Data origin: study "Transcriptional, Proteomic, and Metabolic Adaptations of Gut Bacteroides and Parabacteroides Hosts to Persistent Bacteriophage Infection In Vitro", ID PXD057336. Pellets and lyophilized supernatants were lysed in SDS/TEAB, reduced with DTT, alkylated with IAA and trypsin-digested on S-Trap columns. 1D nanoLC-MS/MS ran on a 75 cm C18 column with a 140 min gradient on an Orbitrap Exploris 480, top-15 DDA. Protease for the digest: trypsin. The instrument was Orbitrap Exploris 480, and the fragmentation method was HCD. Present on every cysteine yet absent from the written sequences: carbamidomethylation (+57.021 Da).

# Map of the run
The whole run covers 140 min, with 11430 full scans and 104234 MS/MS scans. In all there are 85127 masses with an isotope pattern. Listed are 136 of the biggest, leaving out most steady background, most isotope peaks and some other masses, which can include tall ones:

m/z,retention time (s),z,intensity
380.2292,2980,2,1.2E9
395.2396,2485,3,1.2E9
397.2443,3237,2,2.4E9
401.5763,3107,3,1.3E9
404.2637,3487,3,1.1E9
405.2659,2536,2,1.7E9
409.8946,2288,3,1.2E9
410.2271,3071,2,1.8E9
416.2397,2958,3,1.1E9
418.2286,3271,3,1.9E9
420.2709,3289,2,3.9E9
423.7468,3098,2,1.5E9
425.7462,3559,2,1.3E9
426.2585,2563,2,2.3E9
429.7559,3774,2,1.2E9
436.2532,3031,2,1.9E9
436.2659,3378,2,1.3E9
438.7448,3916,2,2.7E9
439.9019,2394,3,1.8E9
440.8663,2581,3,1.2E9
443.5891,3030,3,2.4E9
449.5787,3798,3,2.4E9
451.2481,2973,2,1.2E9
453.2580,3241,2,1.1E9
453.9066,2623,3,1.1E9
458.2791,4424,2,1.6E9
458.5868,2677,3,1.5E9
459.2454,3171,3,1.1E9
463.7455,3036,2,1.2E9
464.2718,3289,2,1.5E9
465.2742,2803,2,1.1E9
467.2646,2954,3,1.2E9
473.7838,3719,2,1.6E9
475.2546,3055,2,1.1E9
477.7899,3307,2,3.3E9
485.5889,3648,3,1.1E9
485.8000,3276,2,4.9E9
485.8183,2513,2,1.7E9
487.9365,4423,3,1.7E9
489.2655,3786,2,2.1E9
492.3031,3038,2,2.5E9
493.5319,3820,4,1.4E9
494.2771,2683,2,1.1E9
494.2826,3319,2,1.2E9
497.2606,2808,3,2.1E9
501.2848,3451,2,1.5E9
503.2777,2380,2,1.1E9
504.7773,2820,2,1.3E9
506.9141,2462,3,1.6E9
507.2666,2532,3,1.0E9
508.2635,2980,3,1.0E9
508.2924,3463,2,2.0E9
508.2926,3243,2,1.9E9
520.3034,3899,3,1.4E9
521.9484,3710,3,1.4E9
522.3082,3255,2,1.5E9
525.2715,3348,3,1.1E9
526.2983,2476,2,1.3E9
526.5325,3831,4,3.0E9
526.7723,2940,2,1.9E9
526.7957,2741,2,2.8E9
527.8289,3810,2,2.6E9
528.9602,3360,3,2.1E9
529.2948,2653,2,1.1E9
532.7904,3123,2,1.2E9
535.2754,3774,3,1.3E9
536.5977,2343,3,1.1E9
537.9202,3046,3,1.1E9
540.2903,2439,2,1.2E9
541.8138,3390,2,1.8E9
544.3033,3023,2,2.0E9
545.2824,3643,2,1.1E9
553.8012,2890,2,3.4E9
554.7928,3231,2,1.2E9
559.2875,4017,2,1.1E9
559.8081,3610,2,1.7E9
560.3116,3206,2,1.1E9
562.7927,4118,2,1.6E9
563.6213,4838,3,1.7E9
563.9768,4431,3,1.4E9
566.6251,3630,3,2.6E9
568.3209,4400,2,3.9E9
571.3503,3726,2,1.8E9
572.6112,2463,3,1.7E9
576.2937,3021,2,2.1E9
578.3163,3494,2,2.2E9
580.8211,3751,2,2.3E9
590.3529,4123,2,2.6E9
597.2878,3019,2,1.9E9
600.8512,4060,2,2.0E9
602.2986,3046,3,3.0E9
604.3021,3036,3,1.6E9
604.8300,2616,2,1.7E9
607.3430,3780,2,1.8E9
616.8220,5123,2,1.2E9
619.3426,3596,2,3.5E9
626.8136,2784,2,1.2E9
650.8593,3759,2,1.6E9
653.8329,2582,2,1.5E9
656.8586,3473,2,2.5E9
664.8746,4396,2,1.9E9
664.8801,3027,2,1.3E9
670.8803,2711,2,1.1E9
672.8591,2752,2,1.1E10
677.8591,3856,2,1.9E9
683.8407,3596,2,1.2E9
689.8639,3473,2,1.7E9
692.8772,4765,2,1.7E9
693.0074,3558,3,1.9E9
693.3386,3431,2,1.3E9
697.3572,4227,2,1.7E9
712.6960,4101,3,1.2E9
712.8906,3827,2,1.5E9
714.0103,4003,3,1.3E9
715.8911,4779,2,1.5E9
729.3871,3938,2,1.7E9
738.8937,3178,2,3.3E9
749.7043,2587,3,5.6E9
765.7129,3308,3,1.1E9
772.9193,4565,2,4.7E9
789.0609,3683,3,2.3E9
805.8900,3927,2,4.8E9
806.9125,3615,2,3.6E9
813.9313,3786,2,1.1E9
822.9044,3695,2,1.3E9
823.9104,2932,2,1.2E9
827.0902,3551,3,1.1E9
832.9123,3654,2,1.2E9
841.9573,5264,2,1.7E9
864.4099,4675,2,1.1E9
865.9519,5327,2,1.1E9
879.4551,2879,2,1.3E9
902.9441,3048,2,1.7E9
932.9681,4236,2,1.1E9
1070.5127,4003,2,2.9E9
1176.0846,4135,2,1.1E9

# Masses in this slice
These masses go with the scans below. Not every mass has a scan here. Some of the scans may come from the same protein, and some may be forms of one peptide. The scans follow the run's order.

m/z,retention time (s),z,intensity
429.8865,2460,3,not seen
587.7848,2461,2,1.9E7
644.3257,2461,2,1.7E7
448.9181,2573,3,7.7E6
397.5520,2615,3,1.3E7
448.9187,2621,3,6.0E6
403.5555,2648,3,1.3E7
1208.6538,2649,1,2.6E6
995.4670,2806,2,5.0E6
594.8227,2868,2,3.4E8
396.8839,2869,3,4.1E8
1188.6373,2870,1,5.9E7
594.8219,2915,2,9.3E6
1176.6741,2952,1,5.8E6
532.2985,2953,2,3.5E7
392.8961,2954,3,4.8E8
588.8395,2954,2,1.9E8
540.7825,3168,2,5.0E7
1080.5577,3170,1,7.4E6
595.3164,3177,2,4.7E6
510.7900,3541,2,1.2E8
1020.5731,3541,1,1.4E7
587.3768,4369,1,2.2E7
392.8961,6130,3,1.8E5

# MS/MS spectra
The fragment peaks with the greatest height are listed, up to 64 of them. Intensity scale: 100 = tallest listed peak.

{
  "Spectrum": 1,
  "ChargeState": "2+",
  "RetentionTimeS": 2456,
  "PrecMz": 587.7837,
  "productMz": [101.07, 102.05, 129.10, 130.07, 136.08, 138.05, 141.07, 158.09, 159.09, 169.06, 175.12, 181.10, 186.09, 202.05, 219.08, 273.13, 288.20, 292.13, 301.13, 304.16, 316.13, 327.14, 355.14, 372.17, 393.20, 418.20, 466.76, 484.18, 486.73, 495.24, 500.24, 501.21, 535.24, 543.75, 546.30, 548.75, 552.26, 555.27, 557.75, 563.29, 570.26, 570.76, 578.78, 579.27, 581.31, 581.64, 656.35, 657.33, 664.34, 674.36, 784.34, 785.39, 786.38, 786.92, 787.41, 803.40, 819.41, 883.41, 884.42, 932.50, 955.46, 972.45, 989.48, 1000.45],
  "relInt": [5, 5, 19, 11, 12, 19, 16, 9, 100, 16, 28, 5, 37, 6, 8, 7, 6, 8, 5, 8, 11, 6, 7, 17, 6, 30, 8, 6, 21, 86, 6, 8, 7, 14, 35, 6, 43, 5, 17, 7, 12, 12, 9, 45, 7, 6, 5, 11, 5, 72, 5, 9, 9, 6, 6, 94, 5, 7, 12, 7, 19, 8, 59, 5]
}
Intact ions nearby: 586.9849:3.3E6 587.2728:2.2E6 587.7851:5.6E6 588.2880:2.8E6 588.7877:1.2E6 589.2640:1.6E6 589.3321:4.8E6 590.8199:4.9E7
Candidates, best first:
1. ANWEQKNER (0.99)
Labelled peaks:
| m/z | ion |
|---|---|
| 101.07 | immonium Q |
| 102.05 | immonium E |
| 158.09 | a2 |
| 159.09 | immonium W |
| 169.06 | b2-NH3 |
| 175.12 | y1 |
| 186.09 | b2 |
| 273.13 | int(NW-CO) |
| 301.13 | int(NW) |
| 304.16 | y2 |
| 316.13 | int(WE) |
| 355.14 | b3-NH3 |
| 372.17 | b3 |
| 393.20 | y6-H2O^2+ |
| 418.20 | y3 |
| 484.18 | b4-NH3 |
| 486.73 | y7-NH3^2+ |
| 495.24 | y7^2+ |
| 501.21 | b4 |
| 543.75 | y8-NH3^2+ |
| 546.30 | y4 |
| 552.26 | y8^2+ |
| 578.78 | precursor-H2O^2+ |
| 579.27 | precursor-NH3^2+ |
| 656.35 | y5-H2O |
| 657.33 | y5-NH3 |
| 674.36 | y5 |
| 785.39 | y6-H2O |
| 786.38 | y6-NH3 |
| 803.40 | y6 |
| 972.45 | y7-NH3 |
| 989.48 | y7 |
| 1000.45 | b8 |

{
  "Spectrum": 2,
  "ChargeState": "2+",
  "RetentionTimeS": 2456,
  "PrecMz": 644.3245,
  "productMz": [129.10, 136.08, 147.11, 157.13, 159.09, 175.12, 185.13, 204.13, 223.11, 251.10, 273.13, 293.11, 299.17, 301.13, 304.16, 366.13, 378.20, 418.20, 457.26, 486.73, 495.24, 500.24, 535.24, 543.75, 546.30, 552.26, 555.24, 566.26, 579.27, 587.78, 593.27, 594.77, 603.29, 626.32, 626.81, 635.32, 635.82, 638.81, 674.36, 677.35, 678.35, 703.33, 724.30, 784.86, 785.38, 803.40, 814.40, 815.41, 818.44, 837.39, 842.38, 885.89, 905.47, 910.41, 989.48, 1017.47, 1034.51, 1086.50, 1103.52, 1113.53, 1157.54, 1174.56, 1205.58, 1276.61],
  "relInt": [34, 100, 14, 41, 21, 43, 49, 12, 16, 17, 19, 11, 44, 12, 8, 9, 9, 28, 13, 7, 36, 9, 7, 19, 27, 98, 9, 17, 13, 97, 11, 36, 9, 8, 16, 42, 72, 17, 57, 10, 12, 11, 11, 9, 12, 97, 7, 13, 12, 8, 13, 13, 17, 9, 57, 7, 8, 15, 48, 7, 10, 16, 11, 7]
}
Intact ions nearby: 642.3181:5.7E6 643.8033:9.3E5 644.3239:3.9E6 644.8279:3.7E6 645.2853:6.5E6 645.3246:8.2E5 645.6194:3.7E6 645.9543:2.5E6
Compared with scan 1, the neutral mass is about 113.08 Da heavier. The two peak together, so the shorter may have broken off the longer in the ion source. Shared peaks include that scan's y2, y3, y4, y5, y6, y7, y7^2+ and y8^2+. Shifted by that mass: that scan's b2 to 299.17 (b3 here), b8 to 1113.53 (b9 here).
Candidates, best first:
1. IANWEQKNER (0.99)
Labelled peaks:
| m/z | ion |
|---|---|
| 157.13 | a2 |
| 159.09 | immonium W |
| 175.12 | y1 |
| 185.13 | b2 |
| 273.13 | int(NW-CO) |
| 299.17 | b3 |
| 301.13 | int(NW) |
| 304.16 | y2 |
| 418.20 | y3 |
| 486.73 | y7-NH3^2+ |
| 495.24 | y7^2+ |
| 543.75 | y8-NH3^2+ |
| 546.30 | y4 |
| 552.26 | y8^2+ |
| 579.27 | y9-NH3^2+ |
| 587.78 | y9^2+ |
| 635.32 | precursor-H2O^2+ |
| 635.82 | precursor-NH3^2+ |
| 674.36 | y5 |
| 803.40 | y6 |
| 989.48 | y7 |
| 1086.50 | y8-NH3 |
| 1103.52 | y8 |
| 1113.53 | b9 |
| 1157.54 | y9-NH3 |
| 1174.56 | y9 |

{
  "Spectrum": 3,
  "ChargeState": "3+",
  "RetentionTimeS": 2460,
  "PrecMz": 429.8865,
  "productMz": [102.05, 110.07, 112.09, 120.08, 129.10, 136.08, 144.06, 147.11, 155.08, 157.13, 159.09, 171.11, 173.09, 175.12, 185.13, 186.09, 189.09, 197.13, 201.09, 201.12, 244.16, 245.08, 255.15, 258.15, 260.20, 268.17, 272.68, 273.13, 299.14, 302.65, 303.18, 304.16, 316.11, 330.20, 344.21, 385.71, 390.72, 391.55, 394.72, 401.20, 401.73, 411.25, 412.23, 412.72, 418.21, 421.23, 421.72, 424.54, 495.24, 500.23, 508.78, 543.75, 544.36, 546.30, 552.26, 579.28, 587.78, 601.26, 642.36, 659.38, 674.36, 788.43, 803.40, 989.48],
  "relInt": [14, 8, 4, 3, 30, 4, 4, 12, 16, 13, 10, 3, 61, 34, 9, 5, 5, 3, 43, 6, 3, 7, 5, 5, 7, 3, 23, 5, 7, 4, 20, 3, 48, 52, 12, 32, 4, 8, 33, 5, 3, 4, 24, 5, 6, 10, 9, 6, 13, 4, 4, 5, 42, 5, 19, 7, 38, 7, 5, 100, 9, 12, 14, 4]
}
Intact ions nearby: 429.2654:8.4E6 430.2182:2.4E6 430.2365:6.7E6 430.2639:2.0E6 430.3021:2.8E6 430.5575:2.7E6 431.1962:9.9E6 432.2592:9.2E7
Same neutral mass as scan 2, at another charge and at about the same time. Recurring here: scan 2's y3, y4, y5, y6, y7, y7^2+, y8^2+ and y9^2+.
Candidates, best first:
1. IANWEQKNER (0.99)
Labelled peaks:
| m/z | ion |
|---|---|
| 102.05 | immonium E |
| 112.09 | immonium R-NH3 |
| 157.13 | a2 |
| 159.09 | immonium W |
| 175.12 | y1 |
| 185.13 | b2 |
| 304.16 | y2 |
| 418.21 | y3 |
| 495.24 | y7^2+ |
| 543.75 | y8-NH3^2+ |
| 546.30 | y4 |
| 552.26 | y8^2+ |
| 579.28 | y9-NH3^2+ |
| 587.78 | y9^2+ |
| 674.36 | y5 |
| 803.40 | y6 |
| 989.48 | y7 |

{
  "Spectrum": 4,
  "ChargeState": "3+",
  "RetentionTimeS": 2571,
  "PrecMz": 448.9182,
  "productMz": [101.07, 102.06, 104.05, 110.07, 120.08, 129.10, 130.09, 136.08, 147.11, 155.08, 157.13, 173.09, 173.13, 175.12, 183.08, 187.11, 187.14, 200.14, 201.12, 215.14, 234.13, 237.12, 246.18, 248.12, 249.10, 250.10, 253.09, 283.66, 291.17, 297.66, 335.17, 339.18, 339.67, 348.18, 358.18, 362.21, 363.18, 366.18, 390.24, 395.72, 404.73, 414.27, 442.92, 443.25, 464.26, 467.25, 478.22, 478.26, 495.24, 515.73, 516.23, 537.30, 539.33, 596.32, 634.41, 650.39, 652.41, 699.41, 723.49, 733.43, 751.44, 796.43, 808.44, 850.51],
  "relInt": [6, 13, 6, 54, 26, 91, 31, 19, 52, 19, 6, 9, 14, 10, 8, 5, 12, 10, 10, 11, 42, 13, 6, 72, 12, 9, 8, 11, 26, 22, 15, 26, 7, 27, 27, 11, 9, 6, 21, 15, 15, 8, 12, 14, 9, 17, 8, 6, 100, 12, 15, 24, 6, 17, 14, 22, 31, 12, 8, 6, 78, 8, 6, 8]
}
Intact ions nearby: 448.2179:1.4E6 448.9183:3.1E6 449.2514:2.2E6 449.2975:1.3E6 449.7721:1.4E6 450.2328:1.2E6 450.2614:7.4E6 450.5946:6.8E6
Candidates, best first:
1. RSNHVTLFVGSK (0.99)
Labelled peaks:
| m/z | ion |
|---|---|
| 110.07 | immonium H |
| 120.08 | immonium F |
| 129.10 | y1-H2O |
| 130.09 | y1-NH3 |
| 147.11 | y1 |
| 173.13 | int(VT-CO) |
| 187.11 | y4-NH3^2+ |
| 187.14 | int(TL-CO) |
| 201.12 | int(VT) |
| 215.14 | int(TL) |
| 248.12 | b4^2+ |
| 291.17 | y3 |
| 297.66 | b5^2+ |
| 339.18 | b6-H2O^2+ |
| 348.18 | b6^2+ |
| 358.18 | b3 |
| 362.21 | int(TLF) |
| 390.24 | y4 |
| 395.72 | b7-H2O^2+ |
| 404.73 | b7^2+ |
| 442.92 | precursor-H2O^3+ |
| 443.25 | precursor-NH3^3+ |
| 467.25 | a4 |
| 478.22 | b4-NH3 |
| 478.26 | b8^2+ |
| 495.24 | b4 |
| 537.30 | y5 |
| 650.39 | y6 |
| 733.43 | y7-H2O |
| 751.44 | y7 |
| 808.44 | b7 |
| 850.51 | y8 |

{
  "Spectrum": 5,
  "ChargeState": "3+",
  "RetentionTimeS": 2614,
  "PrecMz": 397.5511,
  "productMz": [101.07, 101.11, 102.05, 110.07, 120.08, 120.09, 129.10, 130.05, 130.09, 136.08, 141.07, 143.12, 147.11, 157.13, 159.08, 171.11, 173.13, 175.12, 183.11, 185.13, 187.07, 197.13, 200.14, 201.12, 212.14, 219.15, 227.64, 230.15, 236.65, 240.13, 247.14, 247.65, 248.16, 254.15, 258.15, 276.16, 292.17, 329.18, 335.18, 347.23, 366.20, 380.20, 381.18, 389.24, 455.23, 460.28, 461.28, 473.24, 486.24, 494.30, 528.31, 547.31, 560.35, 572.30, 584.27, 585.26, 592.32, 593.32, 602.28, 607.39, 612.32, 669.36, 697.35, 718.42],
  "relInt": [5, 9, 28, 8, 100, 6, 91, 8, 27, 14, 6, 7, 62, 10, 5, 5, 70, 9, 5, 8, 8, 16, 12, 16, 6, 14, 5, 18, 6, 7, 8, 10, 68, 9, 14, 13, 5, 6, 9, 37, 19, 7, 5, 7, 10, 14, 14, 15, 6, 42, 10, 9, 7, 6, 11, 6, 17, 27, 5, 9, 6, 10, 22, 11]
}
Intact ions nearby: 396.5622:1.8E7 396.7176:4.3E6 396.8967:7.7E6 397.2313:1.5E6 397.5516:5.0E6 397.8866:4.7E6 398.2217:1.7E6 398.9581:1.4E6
Candidates, best first:
1. KAESGE(-18.01)LFVTK (0.60)
2. KAES(-18.01)GELFVTK (0.20)
3. none of these (0.20)
Labelled peaks (top candidate):
| m/z | ion |
|---|---|
| 101.11 | a1 |
| 102.05 | immonium E |
| 120.08 | immonium F |
| 129.10 | y1-H2O |
| 130.09 | y1-NH3 |
| 147.11 | y1 |
| 173.13 | int(VT-CO) |
| 183.11 | b2-NH3 |
| 200.14 | b2 |
| 201.12 | int(VT) |
| 219.15 | int(FV-CO) |
| 230.15 | y2-H2O |
| 247.14 | int(FV) |
| 247.65 | y4^2+ |
| 248.16 | y2 |
| 329.18 | b3 |
| 347.23 | y3 |
| 455.23 | b5-H2O |
| 461.28 | int(LFVT) |
| 473.24 | b5 |
| 494.30 | y4 |
| 584.27 | b6 |
| 607.39 | y5 |
| 669.36 | a7 |
| 697.35 | b7 |
| 718.42 | y6 |

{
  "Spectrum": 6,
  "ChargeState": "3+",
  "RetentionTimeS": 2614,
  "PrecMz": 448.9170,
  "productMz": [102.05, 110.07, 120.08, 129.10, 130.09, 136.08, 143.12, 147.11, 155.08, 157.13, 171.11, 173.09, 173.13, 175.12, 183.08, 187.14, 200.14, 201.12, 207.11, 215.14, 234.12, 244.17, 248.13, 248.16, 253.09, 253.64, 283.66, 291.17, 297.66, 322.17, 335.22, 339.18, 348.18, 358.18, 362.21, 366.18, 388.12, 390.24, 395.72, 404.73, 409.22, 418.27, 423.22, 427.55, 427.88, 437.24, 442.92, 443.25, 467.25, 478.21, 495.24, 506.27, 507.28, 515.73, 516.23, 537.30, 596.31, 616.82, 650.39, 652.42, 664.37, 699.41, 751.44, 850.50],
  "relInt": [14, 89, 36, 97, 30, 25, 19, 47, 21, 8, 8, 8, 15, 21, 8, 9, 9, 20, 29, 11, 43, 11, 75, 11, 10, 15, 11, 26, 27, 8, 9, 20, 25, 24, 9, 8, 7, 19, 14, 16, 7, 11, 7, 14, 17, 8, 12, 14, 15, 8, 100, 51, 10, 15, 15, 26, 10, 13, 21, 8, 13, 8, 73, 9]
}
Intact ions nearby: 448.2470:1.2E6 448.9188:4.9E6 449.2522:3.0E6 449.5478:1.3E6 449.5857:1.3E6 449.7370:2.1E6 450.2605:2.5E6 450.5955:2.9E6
The same precursor as scan 4. Recurring here: scan 4's b7^2+, y1, y3, y4, y5, y6, y7 and y8.
Candidates, best first:
1. RSNHVTLFVGSK (0.99)
Labelled peaks:
| m/z | ion |
|---|---|
| 110.07 | immonium H |
| 120.08 | immonium F |
| 129.10 | y1-H2O |
| 130.09 | y1-NH3 |
| 147.11 | y1 |
| 173.13 | int(VT-CO) |
| 187.14 | int(TL-CO) |
| 201.12 | int(VT) |
| 215.14 | int(TL) |
| 248.13 | b4^2+ |
| 291.17 | y3 |
| 297.66 | b5^2+ |
| 339.18 | b6-H2O^2+ |
| 348.18 | b6^2+ |
| 358.18 | b3 |
| 362.21 | int(TLF) |
| 390.24 | y4 |
| 395.72 | b7-H2O^2+ |
| 404.73 | b7^2+ |
| 442.92 | precursor-H2O^3+ |
| 443.25 | precursor-NH3^3+ |
| 467.25 | a4 |
| 478.21 | b4-NH3 |
| 495.24 | b4 |
| 537.30 | y5 |
| 650.39 | y6 |
| 751.44 | y7 |
| 850.50 | y8 |

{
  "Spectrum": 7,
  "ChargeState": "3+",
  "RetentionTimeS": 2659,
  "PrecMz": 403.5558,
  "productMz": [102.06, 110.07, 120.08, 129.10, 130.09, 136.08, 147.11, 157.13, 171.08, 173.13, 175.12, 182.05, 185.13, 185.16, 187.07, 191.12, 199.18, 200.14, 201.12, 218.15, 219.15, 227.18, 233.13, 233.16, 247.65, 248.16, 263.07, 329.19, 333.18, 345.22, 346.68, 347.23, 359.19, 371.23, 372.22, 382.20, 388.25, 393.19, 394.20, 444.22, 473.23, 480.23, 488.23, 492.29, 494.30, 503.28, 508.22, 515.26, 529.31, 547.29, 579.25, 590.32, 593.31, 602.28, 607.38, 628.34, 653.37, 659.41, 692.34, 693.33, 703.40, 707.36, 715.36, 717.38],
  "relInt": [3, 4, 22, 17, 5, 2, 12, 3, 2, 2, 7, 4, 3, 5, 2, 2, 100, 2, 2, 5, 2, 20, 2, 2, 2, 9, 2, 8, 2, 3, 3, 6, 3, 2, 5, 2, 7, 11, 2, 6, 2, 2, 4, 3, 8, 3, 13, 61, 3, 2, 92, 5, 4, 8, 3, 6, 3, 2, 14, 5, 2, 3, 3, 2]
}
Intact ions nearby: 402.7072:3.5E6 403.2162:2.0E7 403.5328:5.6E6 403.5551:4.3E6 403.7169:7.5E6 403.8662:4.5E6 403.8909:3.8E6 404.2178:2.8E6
Candidates, best first:
1. KAESGELFVTK (0.90)
Labelled peaks:
| m/z | ion |
|---|---|
| 102.06 | immonium E |
| 120.08 | immonium F |
| 129.10 | y1-H2O |
| 130.09 | y1-NH3 |
| 147.11 | y1 |
| 200.14 | b2 |
| 247.65 | y4^2+ |
| 248.16 | y2 |
| 347.23 | y3 |
| 473.23 | b5 |
| 494.30 | y4 |
| 602.28 | b6 |
| 607.38 | y5 |
| 715.36 | b7 |

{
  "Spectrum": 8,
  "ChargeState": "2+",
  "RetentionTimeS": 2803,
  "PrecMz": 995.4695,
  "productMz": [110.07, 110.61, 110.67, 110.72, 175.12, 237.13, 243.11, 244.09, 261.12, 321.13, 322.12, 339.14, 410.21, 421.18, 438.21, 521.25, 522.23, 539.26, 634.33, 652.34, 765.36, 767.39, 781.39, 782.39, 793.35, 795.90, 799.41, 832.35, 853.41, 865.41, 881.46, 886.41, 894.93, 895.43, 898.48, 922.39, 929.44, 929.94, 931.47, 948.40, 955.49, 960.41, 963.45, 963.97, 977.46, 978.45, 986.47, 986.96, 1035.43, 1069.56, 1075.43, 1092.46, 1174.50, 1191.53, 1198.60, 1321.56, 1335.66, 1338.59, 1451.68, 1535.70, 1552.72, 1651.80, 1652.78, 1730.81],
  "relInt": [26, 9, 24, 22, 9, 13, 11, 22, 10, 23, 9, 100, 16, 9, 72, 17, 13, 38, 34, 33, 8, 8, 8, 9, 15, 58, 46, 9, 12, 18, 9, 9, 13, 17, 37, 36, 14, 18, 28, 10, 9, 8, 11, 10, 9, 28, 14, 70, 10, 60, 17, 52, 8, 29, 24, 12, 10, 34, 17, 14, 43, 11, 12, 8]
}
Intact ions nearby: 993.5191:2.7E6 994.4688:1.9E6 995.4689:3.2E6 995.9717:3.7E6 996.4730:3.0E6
Candidates, best first:
1. SNHVTLFVGSKSNNEDQN (0.99)
Labelled peaks:
| m/z | ion |
|---|---|
| 110.07 | immonium H |
| 237.13 | int(HV) |
| 243.11 | y2-H2O |
| 244.09 | y2-NH3 |
| 261.12 | y2 |
| 321.13 | b3-H2O |
| 322.12 | b3-NH3 |
| 339.14 | b3 |
| 410.21 | a4 |
| 421.18 | b4-NH3 |
| 438.21 | b4 |
| 521.25 | b5-H2O |
| 522.23 | b5-NH3 |
| 539.26 | b5 |
| 634.33 | b6-H2O |
| 652.34 | b6 |
| 781.39 | b7-H2O |
| 782.39 | b7-NH3 |
| 799.41 | b7 |
| 865.41 | b16^2+ |
| 881.46 | b8-NH3 |
| 886.41 | y16-NH3^2+ |
| 894.93 | y16^2+ |
| 895.43 | y16^2+ M+1 |
| 898.48 | b8 |
| 929.44 | b17^2+ |
| 929.94 | b17^2+ M+1 |
| 948.40 | y8 |
| 955.49 | b9 |
| 1035.43 | y9 |
| 1075.43 | y10-NH3 |
| 1092.46 | y10 |
| 1174.50 | y11-NH3 |
| 1191.53 | y11 |
| 1321.56 | y12-NH3 |
| 1338.59 | y12 |
| 1451.68 | y13 |
| 1535.70 | y14-NH3 |
| 1552.72 | y14 |
| 1651.80 | y15 |
Further peaks fit a co-eluting peptide: VGEDGPTHEPVEQEAQIR (2+, m/z 995.98): y1 175.12, b8 793.35, b9 922.39, y9 1069.56, y10 1198.60, y11 1335.66

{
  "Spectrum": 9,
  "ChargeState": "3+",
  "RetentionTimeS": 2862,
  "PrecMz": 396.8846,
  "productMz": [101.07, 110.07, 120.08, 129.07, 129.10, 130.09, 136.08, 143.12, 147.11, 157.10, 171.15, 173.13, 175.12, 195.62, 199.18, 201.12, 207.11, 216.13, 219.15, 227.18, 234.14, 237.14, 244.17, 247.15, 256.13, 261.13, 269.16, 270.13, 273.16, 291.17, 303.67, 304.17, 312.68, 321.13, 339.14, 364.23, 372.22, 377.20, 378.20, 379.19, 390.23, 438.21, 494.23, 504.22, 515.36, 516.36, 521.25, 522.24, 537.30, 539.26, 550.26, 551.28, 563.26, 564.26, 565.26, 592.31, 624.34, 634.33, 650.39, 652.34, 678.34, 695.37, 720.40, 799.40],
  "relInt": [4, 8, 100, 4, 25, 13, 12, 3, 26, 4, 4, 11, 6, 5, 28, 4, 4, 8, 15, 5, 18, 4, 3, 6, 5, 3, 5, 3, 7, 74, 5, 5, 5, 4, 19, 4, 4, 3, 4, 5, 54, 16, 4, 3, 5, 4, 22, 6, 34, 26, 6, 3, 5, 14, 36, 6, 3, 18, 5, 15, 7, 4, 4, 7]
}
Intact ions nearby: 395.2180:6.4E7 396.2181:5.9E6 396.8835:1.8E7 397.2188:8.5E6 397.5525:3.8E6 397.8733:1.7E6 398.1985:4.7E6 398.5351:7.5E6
Relative to scan 6, this peptide measures about 156.10 Da lighter. The peaks in common include scan 6's y1, y3, y4, y5 and y6. Moved by the same mass, divided by the ion's charge: that scan's b4 to 339.14 (b3 here), b6^2+ to 270.13 (b5^2+ here).
Candidates, best first:
1. SNHVTLFVGSK (0.99)
Labelled peaks:
| m/z | ion |
|---|---|
| 110.07 | immonium H |
| 120.08 | immonium F |
| 129.10 | y1-H2O |
| 130.09 | y1-NH3 |
| 147.11 | y1 |
| 157.10 | int(VG) |
| 173.13 | int(VT-CO) |
| 195.62 | y4^2+ |
| 201.12 | int(VT) |
| 216.13 | y2-H2O |
| 234.14 | y2 |
| 237.14 | int(HV) |
| 261.13 | b5-H2O^2+ |
| 269.16 | y5^2+ |
| 270.13 | b5^2+ |
| 273.16 | y3-H2O |
| 291.17 | y3 |
| 304.17 | int(FVG) |
| 321.13 | b3-H2O |
| 339.14 | b3 |
| 372.22 | y4-H2O |
| 390.23 | y4 |
| 438.21 | b4 |
| 521.25 | b5-H2O |
| 537.30 | y5 |
| 539.26 | b5 |
| 624.34 | a6 |
| 634.33 | b6-H2O |
| 650.39 | y6 |
| 652.34 | b6 |
| 799.40 | b7 |

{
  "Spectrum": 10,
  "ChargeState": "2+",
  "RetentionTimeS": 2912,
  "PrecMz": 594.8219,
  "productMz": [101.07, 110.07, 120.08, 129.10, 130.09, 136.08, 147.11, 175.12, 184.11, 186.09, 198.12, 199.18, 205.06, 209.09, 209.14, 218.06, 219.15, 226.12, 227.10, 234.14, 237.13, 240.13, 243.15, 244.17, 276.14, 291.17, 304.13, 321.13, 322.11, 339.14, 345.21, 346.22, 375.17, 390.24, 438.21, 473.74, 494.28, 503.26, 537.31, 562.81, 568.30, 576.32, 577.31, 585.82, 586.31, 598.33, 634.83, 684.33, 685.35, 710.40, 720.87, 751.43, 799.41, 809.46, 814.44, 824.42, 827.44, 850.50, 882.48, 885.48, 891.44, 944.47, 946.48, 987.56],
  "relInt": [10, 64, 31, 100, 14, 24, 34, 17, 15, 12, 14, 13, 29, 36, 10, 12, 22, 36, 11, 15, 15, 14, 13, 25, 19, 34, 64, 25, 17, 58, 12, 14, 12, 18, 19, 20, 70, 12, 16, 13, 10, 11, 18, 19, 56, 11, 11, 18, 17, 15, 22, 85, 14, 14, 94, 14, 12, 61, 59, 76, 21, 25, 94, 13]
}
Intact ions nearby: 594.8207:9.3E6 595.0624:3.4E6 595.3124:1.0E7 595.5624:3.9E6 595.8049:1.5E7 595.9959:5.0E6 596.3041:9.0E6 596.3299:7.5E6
Same neutral mass as scan 9, at another charge. Recurring here: that scan's b3, b4, b7, y1, y2, y3, y4 and y5.
Candidates, best first:
1. SNHVTLFVGSK (0.99)
Labelled peaks:
| m/z | ion |
|---|---|
| 110.07 | immonium H |
| 120.08 | immonium F |
| 129.10 | y1-H2O |
| 130.09 | y1-NH3 |
| 147.11 | y1 |
| 234.14 | y2 |
| 291.17 | y3 |
| 321.13 | b3-H2O |
| 322.11 | b3-NH3 |
| 339.14 | b3 |
| 390.24 | y4 |
| 438.21 | b4 |
| 494.28 | y9^2+ |
| 537.31 | y5 |
| 585.82 | precursor-H2O^2+ |
| 586.31 | precursor-NH3^2+ |
| 751.43 | y7 |
| 799.41 | b7 |
| 850.50 | y8 |
| 987.56 | y9 |
Further peaks fit a co-eluting peptide: M(+15.99)GVAPTISGPSR (2+, m/z 594.81): y1 175.12, b2 205.06, b3 304.13, b4 375.17, y5 503.26, y8 814.44, y9 885.48

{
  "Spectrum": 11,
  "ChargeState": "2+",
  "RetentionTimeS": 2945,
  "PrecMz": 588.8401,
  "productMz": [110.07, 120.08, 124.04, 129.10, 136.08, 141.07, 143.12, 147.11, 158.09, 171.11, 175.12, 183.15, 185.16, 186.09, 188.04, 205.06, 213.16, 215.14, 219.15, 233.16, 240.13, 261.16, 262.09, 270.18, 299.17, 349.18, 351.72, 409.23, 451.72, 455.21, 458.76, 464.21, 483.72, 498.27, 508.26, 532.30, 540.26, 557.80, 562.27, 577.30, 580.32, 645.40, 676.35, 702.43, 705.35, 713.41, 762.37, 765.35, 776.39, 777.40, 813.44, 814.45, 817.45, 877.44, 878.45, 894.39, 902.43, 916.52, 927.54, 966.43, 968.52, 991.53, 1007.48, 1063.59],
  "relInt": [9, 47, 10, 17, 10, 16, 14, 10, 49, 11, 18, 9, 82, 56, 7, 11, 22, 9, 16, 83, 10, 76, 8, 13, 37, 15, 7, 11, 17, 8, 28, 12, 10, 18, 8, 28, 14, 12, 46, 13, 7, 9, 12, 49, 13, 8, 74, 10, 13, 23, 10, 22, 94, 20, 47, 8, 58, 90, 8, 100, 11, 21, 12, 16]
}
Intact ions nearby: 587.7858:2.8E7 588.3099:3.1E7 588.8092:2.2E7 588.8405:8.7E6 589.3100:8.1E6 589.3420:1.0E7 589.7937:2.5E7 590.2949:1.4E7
Candidates, best first:
1. IFVDGGATLKR (0.99)
Labelled peaks:
| m/z | ion |
|---|---|
| 120.08 | immonium F |
| 158.09 | y1-NH3 |
| 175.12 | y1 |
| 186.09 | int(GGA) |
| 233.16 | a2 |
| 261.16 | b2 |
| 351.72 | y7^2+ |
| 409.23 | y8^2+ |
| 458.76 | y9^2+ |
| 532.30 | y10^2+ |
| 645.40 | y6 |
| 702.43 | y7 |
| 817.45 | y8 |
| 916.52 | y9 |
| 1063.59 | y10 |
Further peaks fit a co-eluting peptide: VIGM(+15.99)GGALDSSR (2+, m/z 589.79): b2 213.16, b3 270.18, y3 349.18, y4 464.21, y5 577.30, y7 705.35, y8 762.37, y10 966.43

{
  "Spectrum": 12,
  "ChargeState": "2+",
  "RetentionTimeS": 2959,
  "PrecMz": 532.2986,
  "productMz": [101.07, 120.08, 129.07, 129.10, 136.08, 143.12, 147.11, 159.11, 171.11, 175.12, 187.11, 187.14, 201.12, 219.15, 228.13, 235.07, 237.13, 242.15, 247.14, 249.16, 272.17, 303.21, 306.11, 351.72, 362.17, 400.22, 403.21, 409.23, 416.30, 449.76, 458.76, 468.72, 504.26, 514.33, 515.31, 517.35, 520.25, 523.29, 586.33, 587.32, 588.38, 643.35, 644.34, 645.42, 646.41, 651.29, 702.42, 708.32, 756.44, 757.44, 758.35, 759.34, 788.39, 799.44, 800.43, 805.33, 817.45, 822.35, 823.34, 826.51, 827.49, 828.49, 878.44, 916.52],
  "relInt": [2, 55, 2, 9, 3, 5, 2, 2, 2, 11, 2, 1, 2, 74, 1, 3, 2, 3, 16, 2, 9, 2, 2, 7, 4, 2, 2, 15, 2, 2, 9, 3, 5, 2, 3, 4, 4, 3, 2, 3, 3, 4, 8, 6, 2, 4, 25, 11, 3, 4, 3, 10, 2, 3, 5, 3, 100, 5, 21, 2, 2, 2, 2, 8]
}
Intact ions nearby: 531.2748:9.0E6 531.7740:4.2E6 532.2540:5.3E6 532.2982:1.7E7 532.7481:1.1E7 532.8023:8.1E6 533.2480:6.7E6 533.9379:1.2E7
Against scan 11, the neutral mass is about 113.08 Da lighter. The two peak together, so the shorter may have broken off the longer in the ion source. Recurring here: scan 11's y1, y7, y7^2+, y8, y8^2+, y9 and y9^2+.
Candidates, best first:
1. FVDGGATLKR (0.99)
Labelled peaks:
| m/z | ion |
|---|---|
| 101.07 | int(GA-CO) |
| 120.08 | immonium F |
| 129.07 | int(GA) |
| 175.12 | y1 |
| 219.15 | a2 |
| 247.14 | b2 |
| 303.21 | y2 |
| 351.72 | y7^2+ |
| 362.17 | b3 |
| 400.22 | y8-H2O^2+ |
| 409.23 | y8^2+ |
| 416.30 | y3 |
| 449.76 | y9-H2O^2+ |
| 458.76 | y9^2+ |
| 517.35 | y4 |
| 588.38 | y5 |
| 702.42 | y7 |
| 799.44 | y8-H2O |
| 800.43 | y8-NH3 |
| 817.45 | y8 |
| 916.52 | y9 |

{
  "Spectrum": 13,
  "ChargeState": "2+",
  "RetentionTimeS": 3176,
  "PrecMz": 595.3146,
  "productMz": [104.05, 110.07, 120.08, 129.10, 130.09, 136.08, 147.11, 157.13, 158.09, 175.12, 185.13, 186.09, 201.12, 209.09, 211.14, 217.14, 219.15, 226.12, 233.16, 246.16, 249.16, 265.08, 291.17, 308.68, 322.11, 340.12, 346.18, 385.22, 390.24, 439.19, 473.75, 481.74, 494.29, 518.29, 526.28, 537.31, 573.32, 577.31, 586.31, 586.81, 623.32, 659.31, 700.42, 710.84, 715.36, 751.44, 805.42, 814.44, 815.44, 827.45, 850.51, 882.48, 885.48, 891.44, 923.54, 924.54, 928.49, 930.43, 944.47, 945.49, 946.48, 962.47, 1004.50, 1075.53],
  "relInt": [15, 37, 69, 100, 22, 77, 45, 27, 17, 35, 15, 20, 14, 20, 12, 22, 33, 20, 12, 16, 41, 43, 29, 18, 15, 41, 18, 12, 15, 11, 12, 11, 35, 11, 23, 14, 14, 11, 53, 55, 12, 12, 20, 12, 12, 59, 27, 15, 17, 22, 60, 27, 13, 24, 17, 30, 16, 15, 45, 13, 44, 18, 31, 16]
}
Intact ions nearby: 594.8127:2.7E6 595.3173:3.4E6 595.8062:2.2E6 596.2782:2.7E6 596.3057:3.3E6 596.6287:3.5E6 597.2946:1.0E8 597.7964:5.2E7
Compared with scan 9, the neutral mass is about 0.98 Da heavier. Shared peaks include that scan's y1, y3, y4 and y5. Moved by the same mass: that scan's b3 to 340.12, b4 to 439.19.
Candidates, best first:
1. SN(+0.98)HVTLFVGSK (0.98)
Labelled peaks:
| m/z | ion |
|---|---|
| 110.07 | immonium H |
| 120.08 | immonium F |
| 129.10 | y1-H2O |
| 130.09 | y1-NH3 |
| 147.11 | y1 |
| 291.17 | y3 |
| 322.11 | b3-H2O |
| 340.12 | b3 |
| 390.24 | y4 |
| 439.19 | b4 |
| 494.29 | y9^2+ |
| 537.31 | y5 |
| 586.31 | precursor-H2O^2+ |
| 586.81 | precursor-NH3^2+ |
| 751.44 | y7 |
| 850.51 | y8 |

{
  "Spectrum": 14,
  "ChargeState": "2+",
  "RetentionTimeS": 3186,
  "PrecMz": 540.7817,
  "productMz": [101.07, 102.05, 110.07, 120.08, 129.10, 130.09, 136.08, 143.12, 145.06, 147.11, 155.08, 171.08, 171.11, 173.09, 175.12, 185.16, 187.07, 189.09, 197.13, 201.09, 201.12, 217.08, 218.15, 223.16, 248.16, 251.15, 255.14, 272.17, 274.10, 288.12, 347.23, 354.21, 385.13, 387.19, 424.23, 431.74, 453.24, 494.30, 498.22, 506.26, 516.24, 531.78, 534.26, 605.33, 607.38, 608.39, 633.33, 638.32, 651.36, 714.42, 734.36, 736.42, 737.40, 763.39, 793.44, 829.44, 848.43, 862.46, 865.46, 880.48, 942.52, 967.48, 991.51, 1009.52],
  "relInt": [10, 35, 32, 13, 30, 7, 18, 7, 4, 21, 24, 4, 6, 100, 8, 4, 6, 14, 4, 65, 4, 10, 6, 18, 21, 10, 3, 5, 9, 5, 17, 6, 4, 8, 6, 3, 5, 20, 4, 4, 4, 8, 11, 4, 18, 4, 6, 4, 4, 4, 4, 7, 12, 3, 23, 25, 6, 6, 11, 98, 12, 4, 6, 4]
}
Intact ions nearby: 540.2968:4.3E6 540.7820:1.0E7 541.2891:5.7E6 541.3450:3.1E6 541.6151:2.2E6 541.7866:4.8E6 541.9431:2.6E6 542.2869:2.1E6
Relative to scan 7, the neutral mass is about 128.10 Da lighter. Recurring here: scan 7's y1, y2, y3, y4 and y5.
Candidates, best first:
1. AESGELFVTK (0.99)
Labelled peaks:
| m/z | ion |
|---|---|
| 102.05 | immonium E |
| 120.08 | immonium F |
| 129.10 | y1-H2O |
| 130.09 | y1-NH3 |
| 145.06 | int(SG) |
| 147.11 | y1 |
| 173.09 | a2 |
| 187.07 | int(GE) |
| 189.09 | int(ES-CO) |
| 201.09 | b2 |
| 217.08 | int(ES) |
| 248.16 | y2 |
| 274.10 | int(ESG) |
| 288.12 | b3 |
| 347.23 | y3 |
| 387.19 | int(SGEL) |
| 431.74 | y8-H2O^2+ |
| 494.30 | y4 |
| 531.78 | precursor-H2O^2+ |
| 607.38 | y5 |
| 736.42 | y6 |
| 793.44 | y7 |
| 862.46 | y8-H2O |
| 880.48 | y8 |
| 991.51 | y9-H2O |
| 1009.52 | y9 |

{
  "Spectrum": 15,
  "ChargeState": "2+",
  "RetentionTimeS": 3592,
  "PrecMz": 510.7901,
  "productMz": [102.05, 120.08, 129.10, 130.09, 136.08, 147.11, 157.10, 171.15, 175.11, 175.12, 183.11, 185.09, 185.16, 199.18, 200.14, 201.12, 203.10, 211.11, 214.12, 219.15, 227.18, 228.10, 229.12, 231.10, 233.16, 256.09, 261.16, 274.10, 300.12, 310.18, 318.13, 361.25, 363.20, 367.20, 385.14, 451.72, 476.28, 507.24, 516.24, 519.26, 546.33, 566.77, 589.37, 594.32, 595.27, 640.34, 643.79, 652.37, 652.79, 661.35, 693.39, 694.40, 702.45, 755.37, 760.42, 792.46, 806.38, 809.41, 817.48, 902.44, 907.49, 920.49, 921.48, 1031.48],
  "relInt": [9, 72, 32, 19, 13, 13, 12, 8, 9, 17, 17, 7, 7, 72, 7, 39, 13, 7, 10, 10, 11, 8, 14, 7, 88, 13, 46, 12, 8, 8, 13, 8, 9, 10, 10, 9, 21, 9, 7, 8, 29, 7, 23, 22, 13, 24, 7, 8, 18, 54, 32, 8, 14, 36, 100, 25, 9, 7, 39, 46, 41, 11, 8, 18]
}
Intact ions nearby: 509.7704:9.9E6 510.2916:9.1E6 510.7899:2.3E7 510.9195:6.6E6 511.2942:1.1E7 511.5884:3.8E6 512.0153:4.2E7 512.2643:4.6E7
Against scan 11, the neutral mass is about 156.10 Da lighter. Shared peaks include scan 11's b2. Shifted by that mass: scan 11's y7 to 546.33 (y6 here), y8 to 661.35 (y7 here), y9 to 760.42 (y8 here), y10 to 907.49 (y9 here).
Candidates, best first:
1. IFVDGGATLK (0.99)
Labelled peaks:
| m/z | ion |
|---|---|
| 120.08 | immonium F |
| 129.10 | y1-H2O |
| 130.09 | y1-NH3 |
| 147.11 | y1 |
| 233.16 | a2 |
| 261.16 | b2 |
| 361.25 | y3 |
| 546.33 | y6 |
| 661.35 | y7 |
| 760.42 | y8 |
| 907.49 | y9 |

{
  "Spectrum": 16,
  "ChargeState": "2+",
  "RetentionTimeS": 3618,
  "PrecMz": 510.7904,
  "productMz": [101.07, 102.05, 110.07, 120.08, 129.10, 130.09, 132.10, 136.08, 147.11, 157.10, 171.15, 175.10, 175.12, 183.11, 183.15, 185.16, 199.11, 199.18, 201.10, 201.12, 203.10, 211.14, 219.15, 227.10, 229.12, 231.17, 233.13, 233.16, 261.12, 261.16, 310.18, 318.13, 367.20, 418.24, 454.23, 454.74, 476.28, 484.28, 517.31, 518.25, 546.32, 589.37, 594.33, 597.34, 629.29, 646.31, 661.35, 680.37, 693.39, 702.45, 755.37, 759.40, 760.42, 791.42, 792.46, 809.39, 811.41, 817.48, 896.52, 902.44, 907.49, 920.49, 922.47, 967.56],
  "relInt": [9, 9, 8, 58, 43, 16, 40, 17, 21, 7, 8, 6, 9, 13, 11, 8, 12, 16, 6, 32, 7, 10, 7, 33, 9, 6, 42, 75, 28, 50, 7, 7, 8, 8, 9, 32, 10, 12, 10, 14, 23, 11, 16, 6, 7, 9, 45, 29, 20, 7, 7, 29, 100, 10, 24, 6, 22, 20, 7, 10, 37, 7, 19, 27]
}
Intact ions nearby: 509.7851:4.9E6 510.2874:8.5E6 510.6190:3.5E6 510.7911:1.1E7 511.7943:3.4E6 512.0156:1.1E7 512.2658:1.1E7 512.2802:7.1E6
The same precursor as scan 15 and at about the same time. The peaks in common include that scan's b2, y1, y6, y7, y8 and y9.
Candidates, best first:
1. IFVDGGATLK (0.99)
Labelled peaks:
| m/z | ion |
|---|---|
| 120.08 | immonium F |
| 129.10 | y1-H2O |
| 130.09 | y1-NH3 |
| 147.11 | y1 |
| 233.16 | a2 |
| 261.16 | b2 |
| 546.32 | y6 |
| 661.35 | y7 |
| 760.42 | y8 |
| 907.49 | y9 |

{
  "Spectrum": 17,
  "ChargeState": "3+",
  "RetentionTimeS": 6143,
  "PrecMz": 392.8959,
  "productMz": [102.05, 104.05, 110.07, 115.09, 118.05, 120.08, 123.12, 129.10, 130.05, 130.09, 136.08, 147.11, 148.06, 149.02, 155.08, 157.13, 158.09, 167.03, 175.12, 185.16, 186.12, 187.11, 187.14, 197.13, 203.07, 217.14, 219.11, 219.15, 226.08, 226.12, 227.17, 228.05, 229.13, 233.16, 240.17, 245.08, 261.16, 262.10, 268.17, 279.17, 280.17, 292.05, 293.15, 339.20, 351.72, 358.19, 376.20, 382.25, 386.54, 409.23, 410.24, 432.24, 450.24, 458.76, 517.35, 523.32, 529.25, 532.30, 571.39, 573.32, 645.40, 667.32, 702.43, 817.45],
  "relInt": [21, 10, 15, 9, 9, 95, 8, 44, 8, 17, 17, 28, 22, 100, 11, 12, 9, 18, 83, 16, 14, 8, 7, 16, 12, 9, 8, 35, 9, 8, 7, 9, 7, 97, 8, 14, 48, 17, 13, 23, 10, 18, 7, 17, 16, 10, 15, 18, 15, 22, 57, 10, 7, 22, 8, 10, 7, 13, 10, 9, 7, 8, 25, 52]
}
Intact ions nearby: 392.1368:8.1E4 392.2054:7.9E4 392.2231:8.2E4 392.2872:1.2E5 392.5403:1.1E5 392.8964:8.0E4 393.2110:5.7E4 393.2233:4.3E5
Same neutral mass as scan 11, at another charge, but 53 min later. Shared peaks include scan 11's y1, y6, y7, y7^2+, y8, y8^2+, y9^2+ and y10^2+.
Candidates, best first:
1. IFVDGGATLKR (0.99)
Labelled peaks:
| m/z | ion |
|---|---|
| 120.08 | immonium F |
| 158.09 | y1-NH3 |
| 175.12 | y1 |
| 233.16 | a2 |
| 261.16 | b2 |
| 351.72 | y7^2+ |
| 409.23 | y8^2+ |
| 458.76 | y9^2+ |
| 517.35 | y4 |
| 532.30 | y10^2+ |
| 645.40 | y6 |
| 702.43 | y7 |
| 817.45 | y8 |

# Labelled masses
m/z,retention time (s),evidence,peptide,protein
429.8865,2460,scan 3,IANWEQKNER,rplV
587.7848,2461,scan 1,ANWEQKNER,rplV
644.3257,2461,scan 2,IANWEQKNER,rplV
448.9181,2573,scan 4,RSNHVTLFVGSK,rplV
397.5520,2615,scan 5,KAESGE(-18.01)LFVTK (site uncertain),rplV
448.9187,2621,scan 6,RSNHVTLFVGSK,rplV
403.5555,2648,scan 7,KAESGELFVTK,rplV
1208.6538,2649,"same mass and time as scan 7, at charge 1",KAESGELFVTK,rplV
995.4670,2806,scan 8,SNHVTLFVGSKSNNEDQN,rplV
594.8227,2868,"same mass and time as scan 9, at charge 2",SNHVTLFVGSK,rplV
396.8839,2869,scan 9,SNHVTLFVGSK,rplV
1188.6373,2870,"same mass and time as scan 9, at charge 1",SNHVTLFVGSK,rplV
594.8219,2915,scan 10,SNHVTLFVGSK,rplV
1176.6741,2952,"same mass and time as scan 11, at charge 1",IFVDGGATLKR,rplV
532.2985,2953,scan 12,FVDGGATLKR,rplV
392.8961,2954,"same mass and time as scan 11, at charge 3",IFVDGGATLKR,rplV
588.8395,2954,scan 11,IFVDGGATLKR,rplV
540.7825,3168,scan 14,AESGELFVTK,rplV
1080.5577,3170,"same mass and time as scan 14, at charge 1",AESGELFVTK,rplV
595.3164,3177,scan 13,SN(+0.98)HVTLFVGSK,rplV
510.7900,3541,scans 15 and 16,IFVDGGATLK,rplV
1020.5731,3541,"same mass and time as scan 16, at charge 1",IFVDGGATLK,rplV
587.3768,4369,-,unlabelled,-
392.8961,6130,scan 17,IFVDGGATLKR,rplV

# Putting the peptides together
- Scans 1, 2, 3, 4, 5, 6, 7, 8, 9, 10, 11, 12, 13, 14, 15, 16 and 17: 10 peptides of Large ribosomal subunit protein uL22 (rplV, A0A3E4L2D6, Bacteroides intestinalis). These scans cover residues 72-103 and 118-136 of its 136 residues.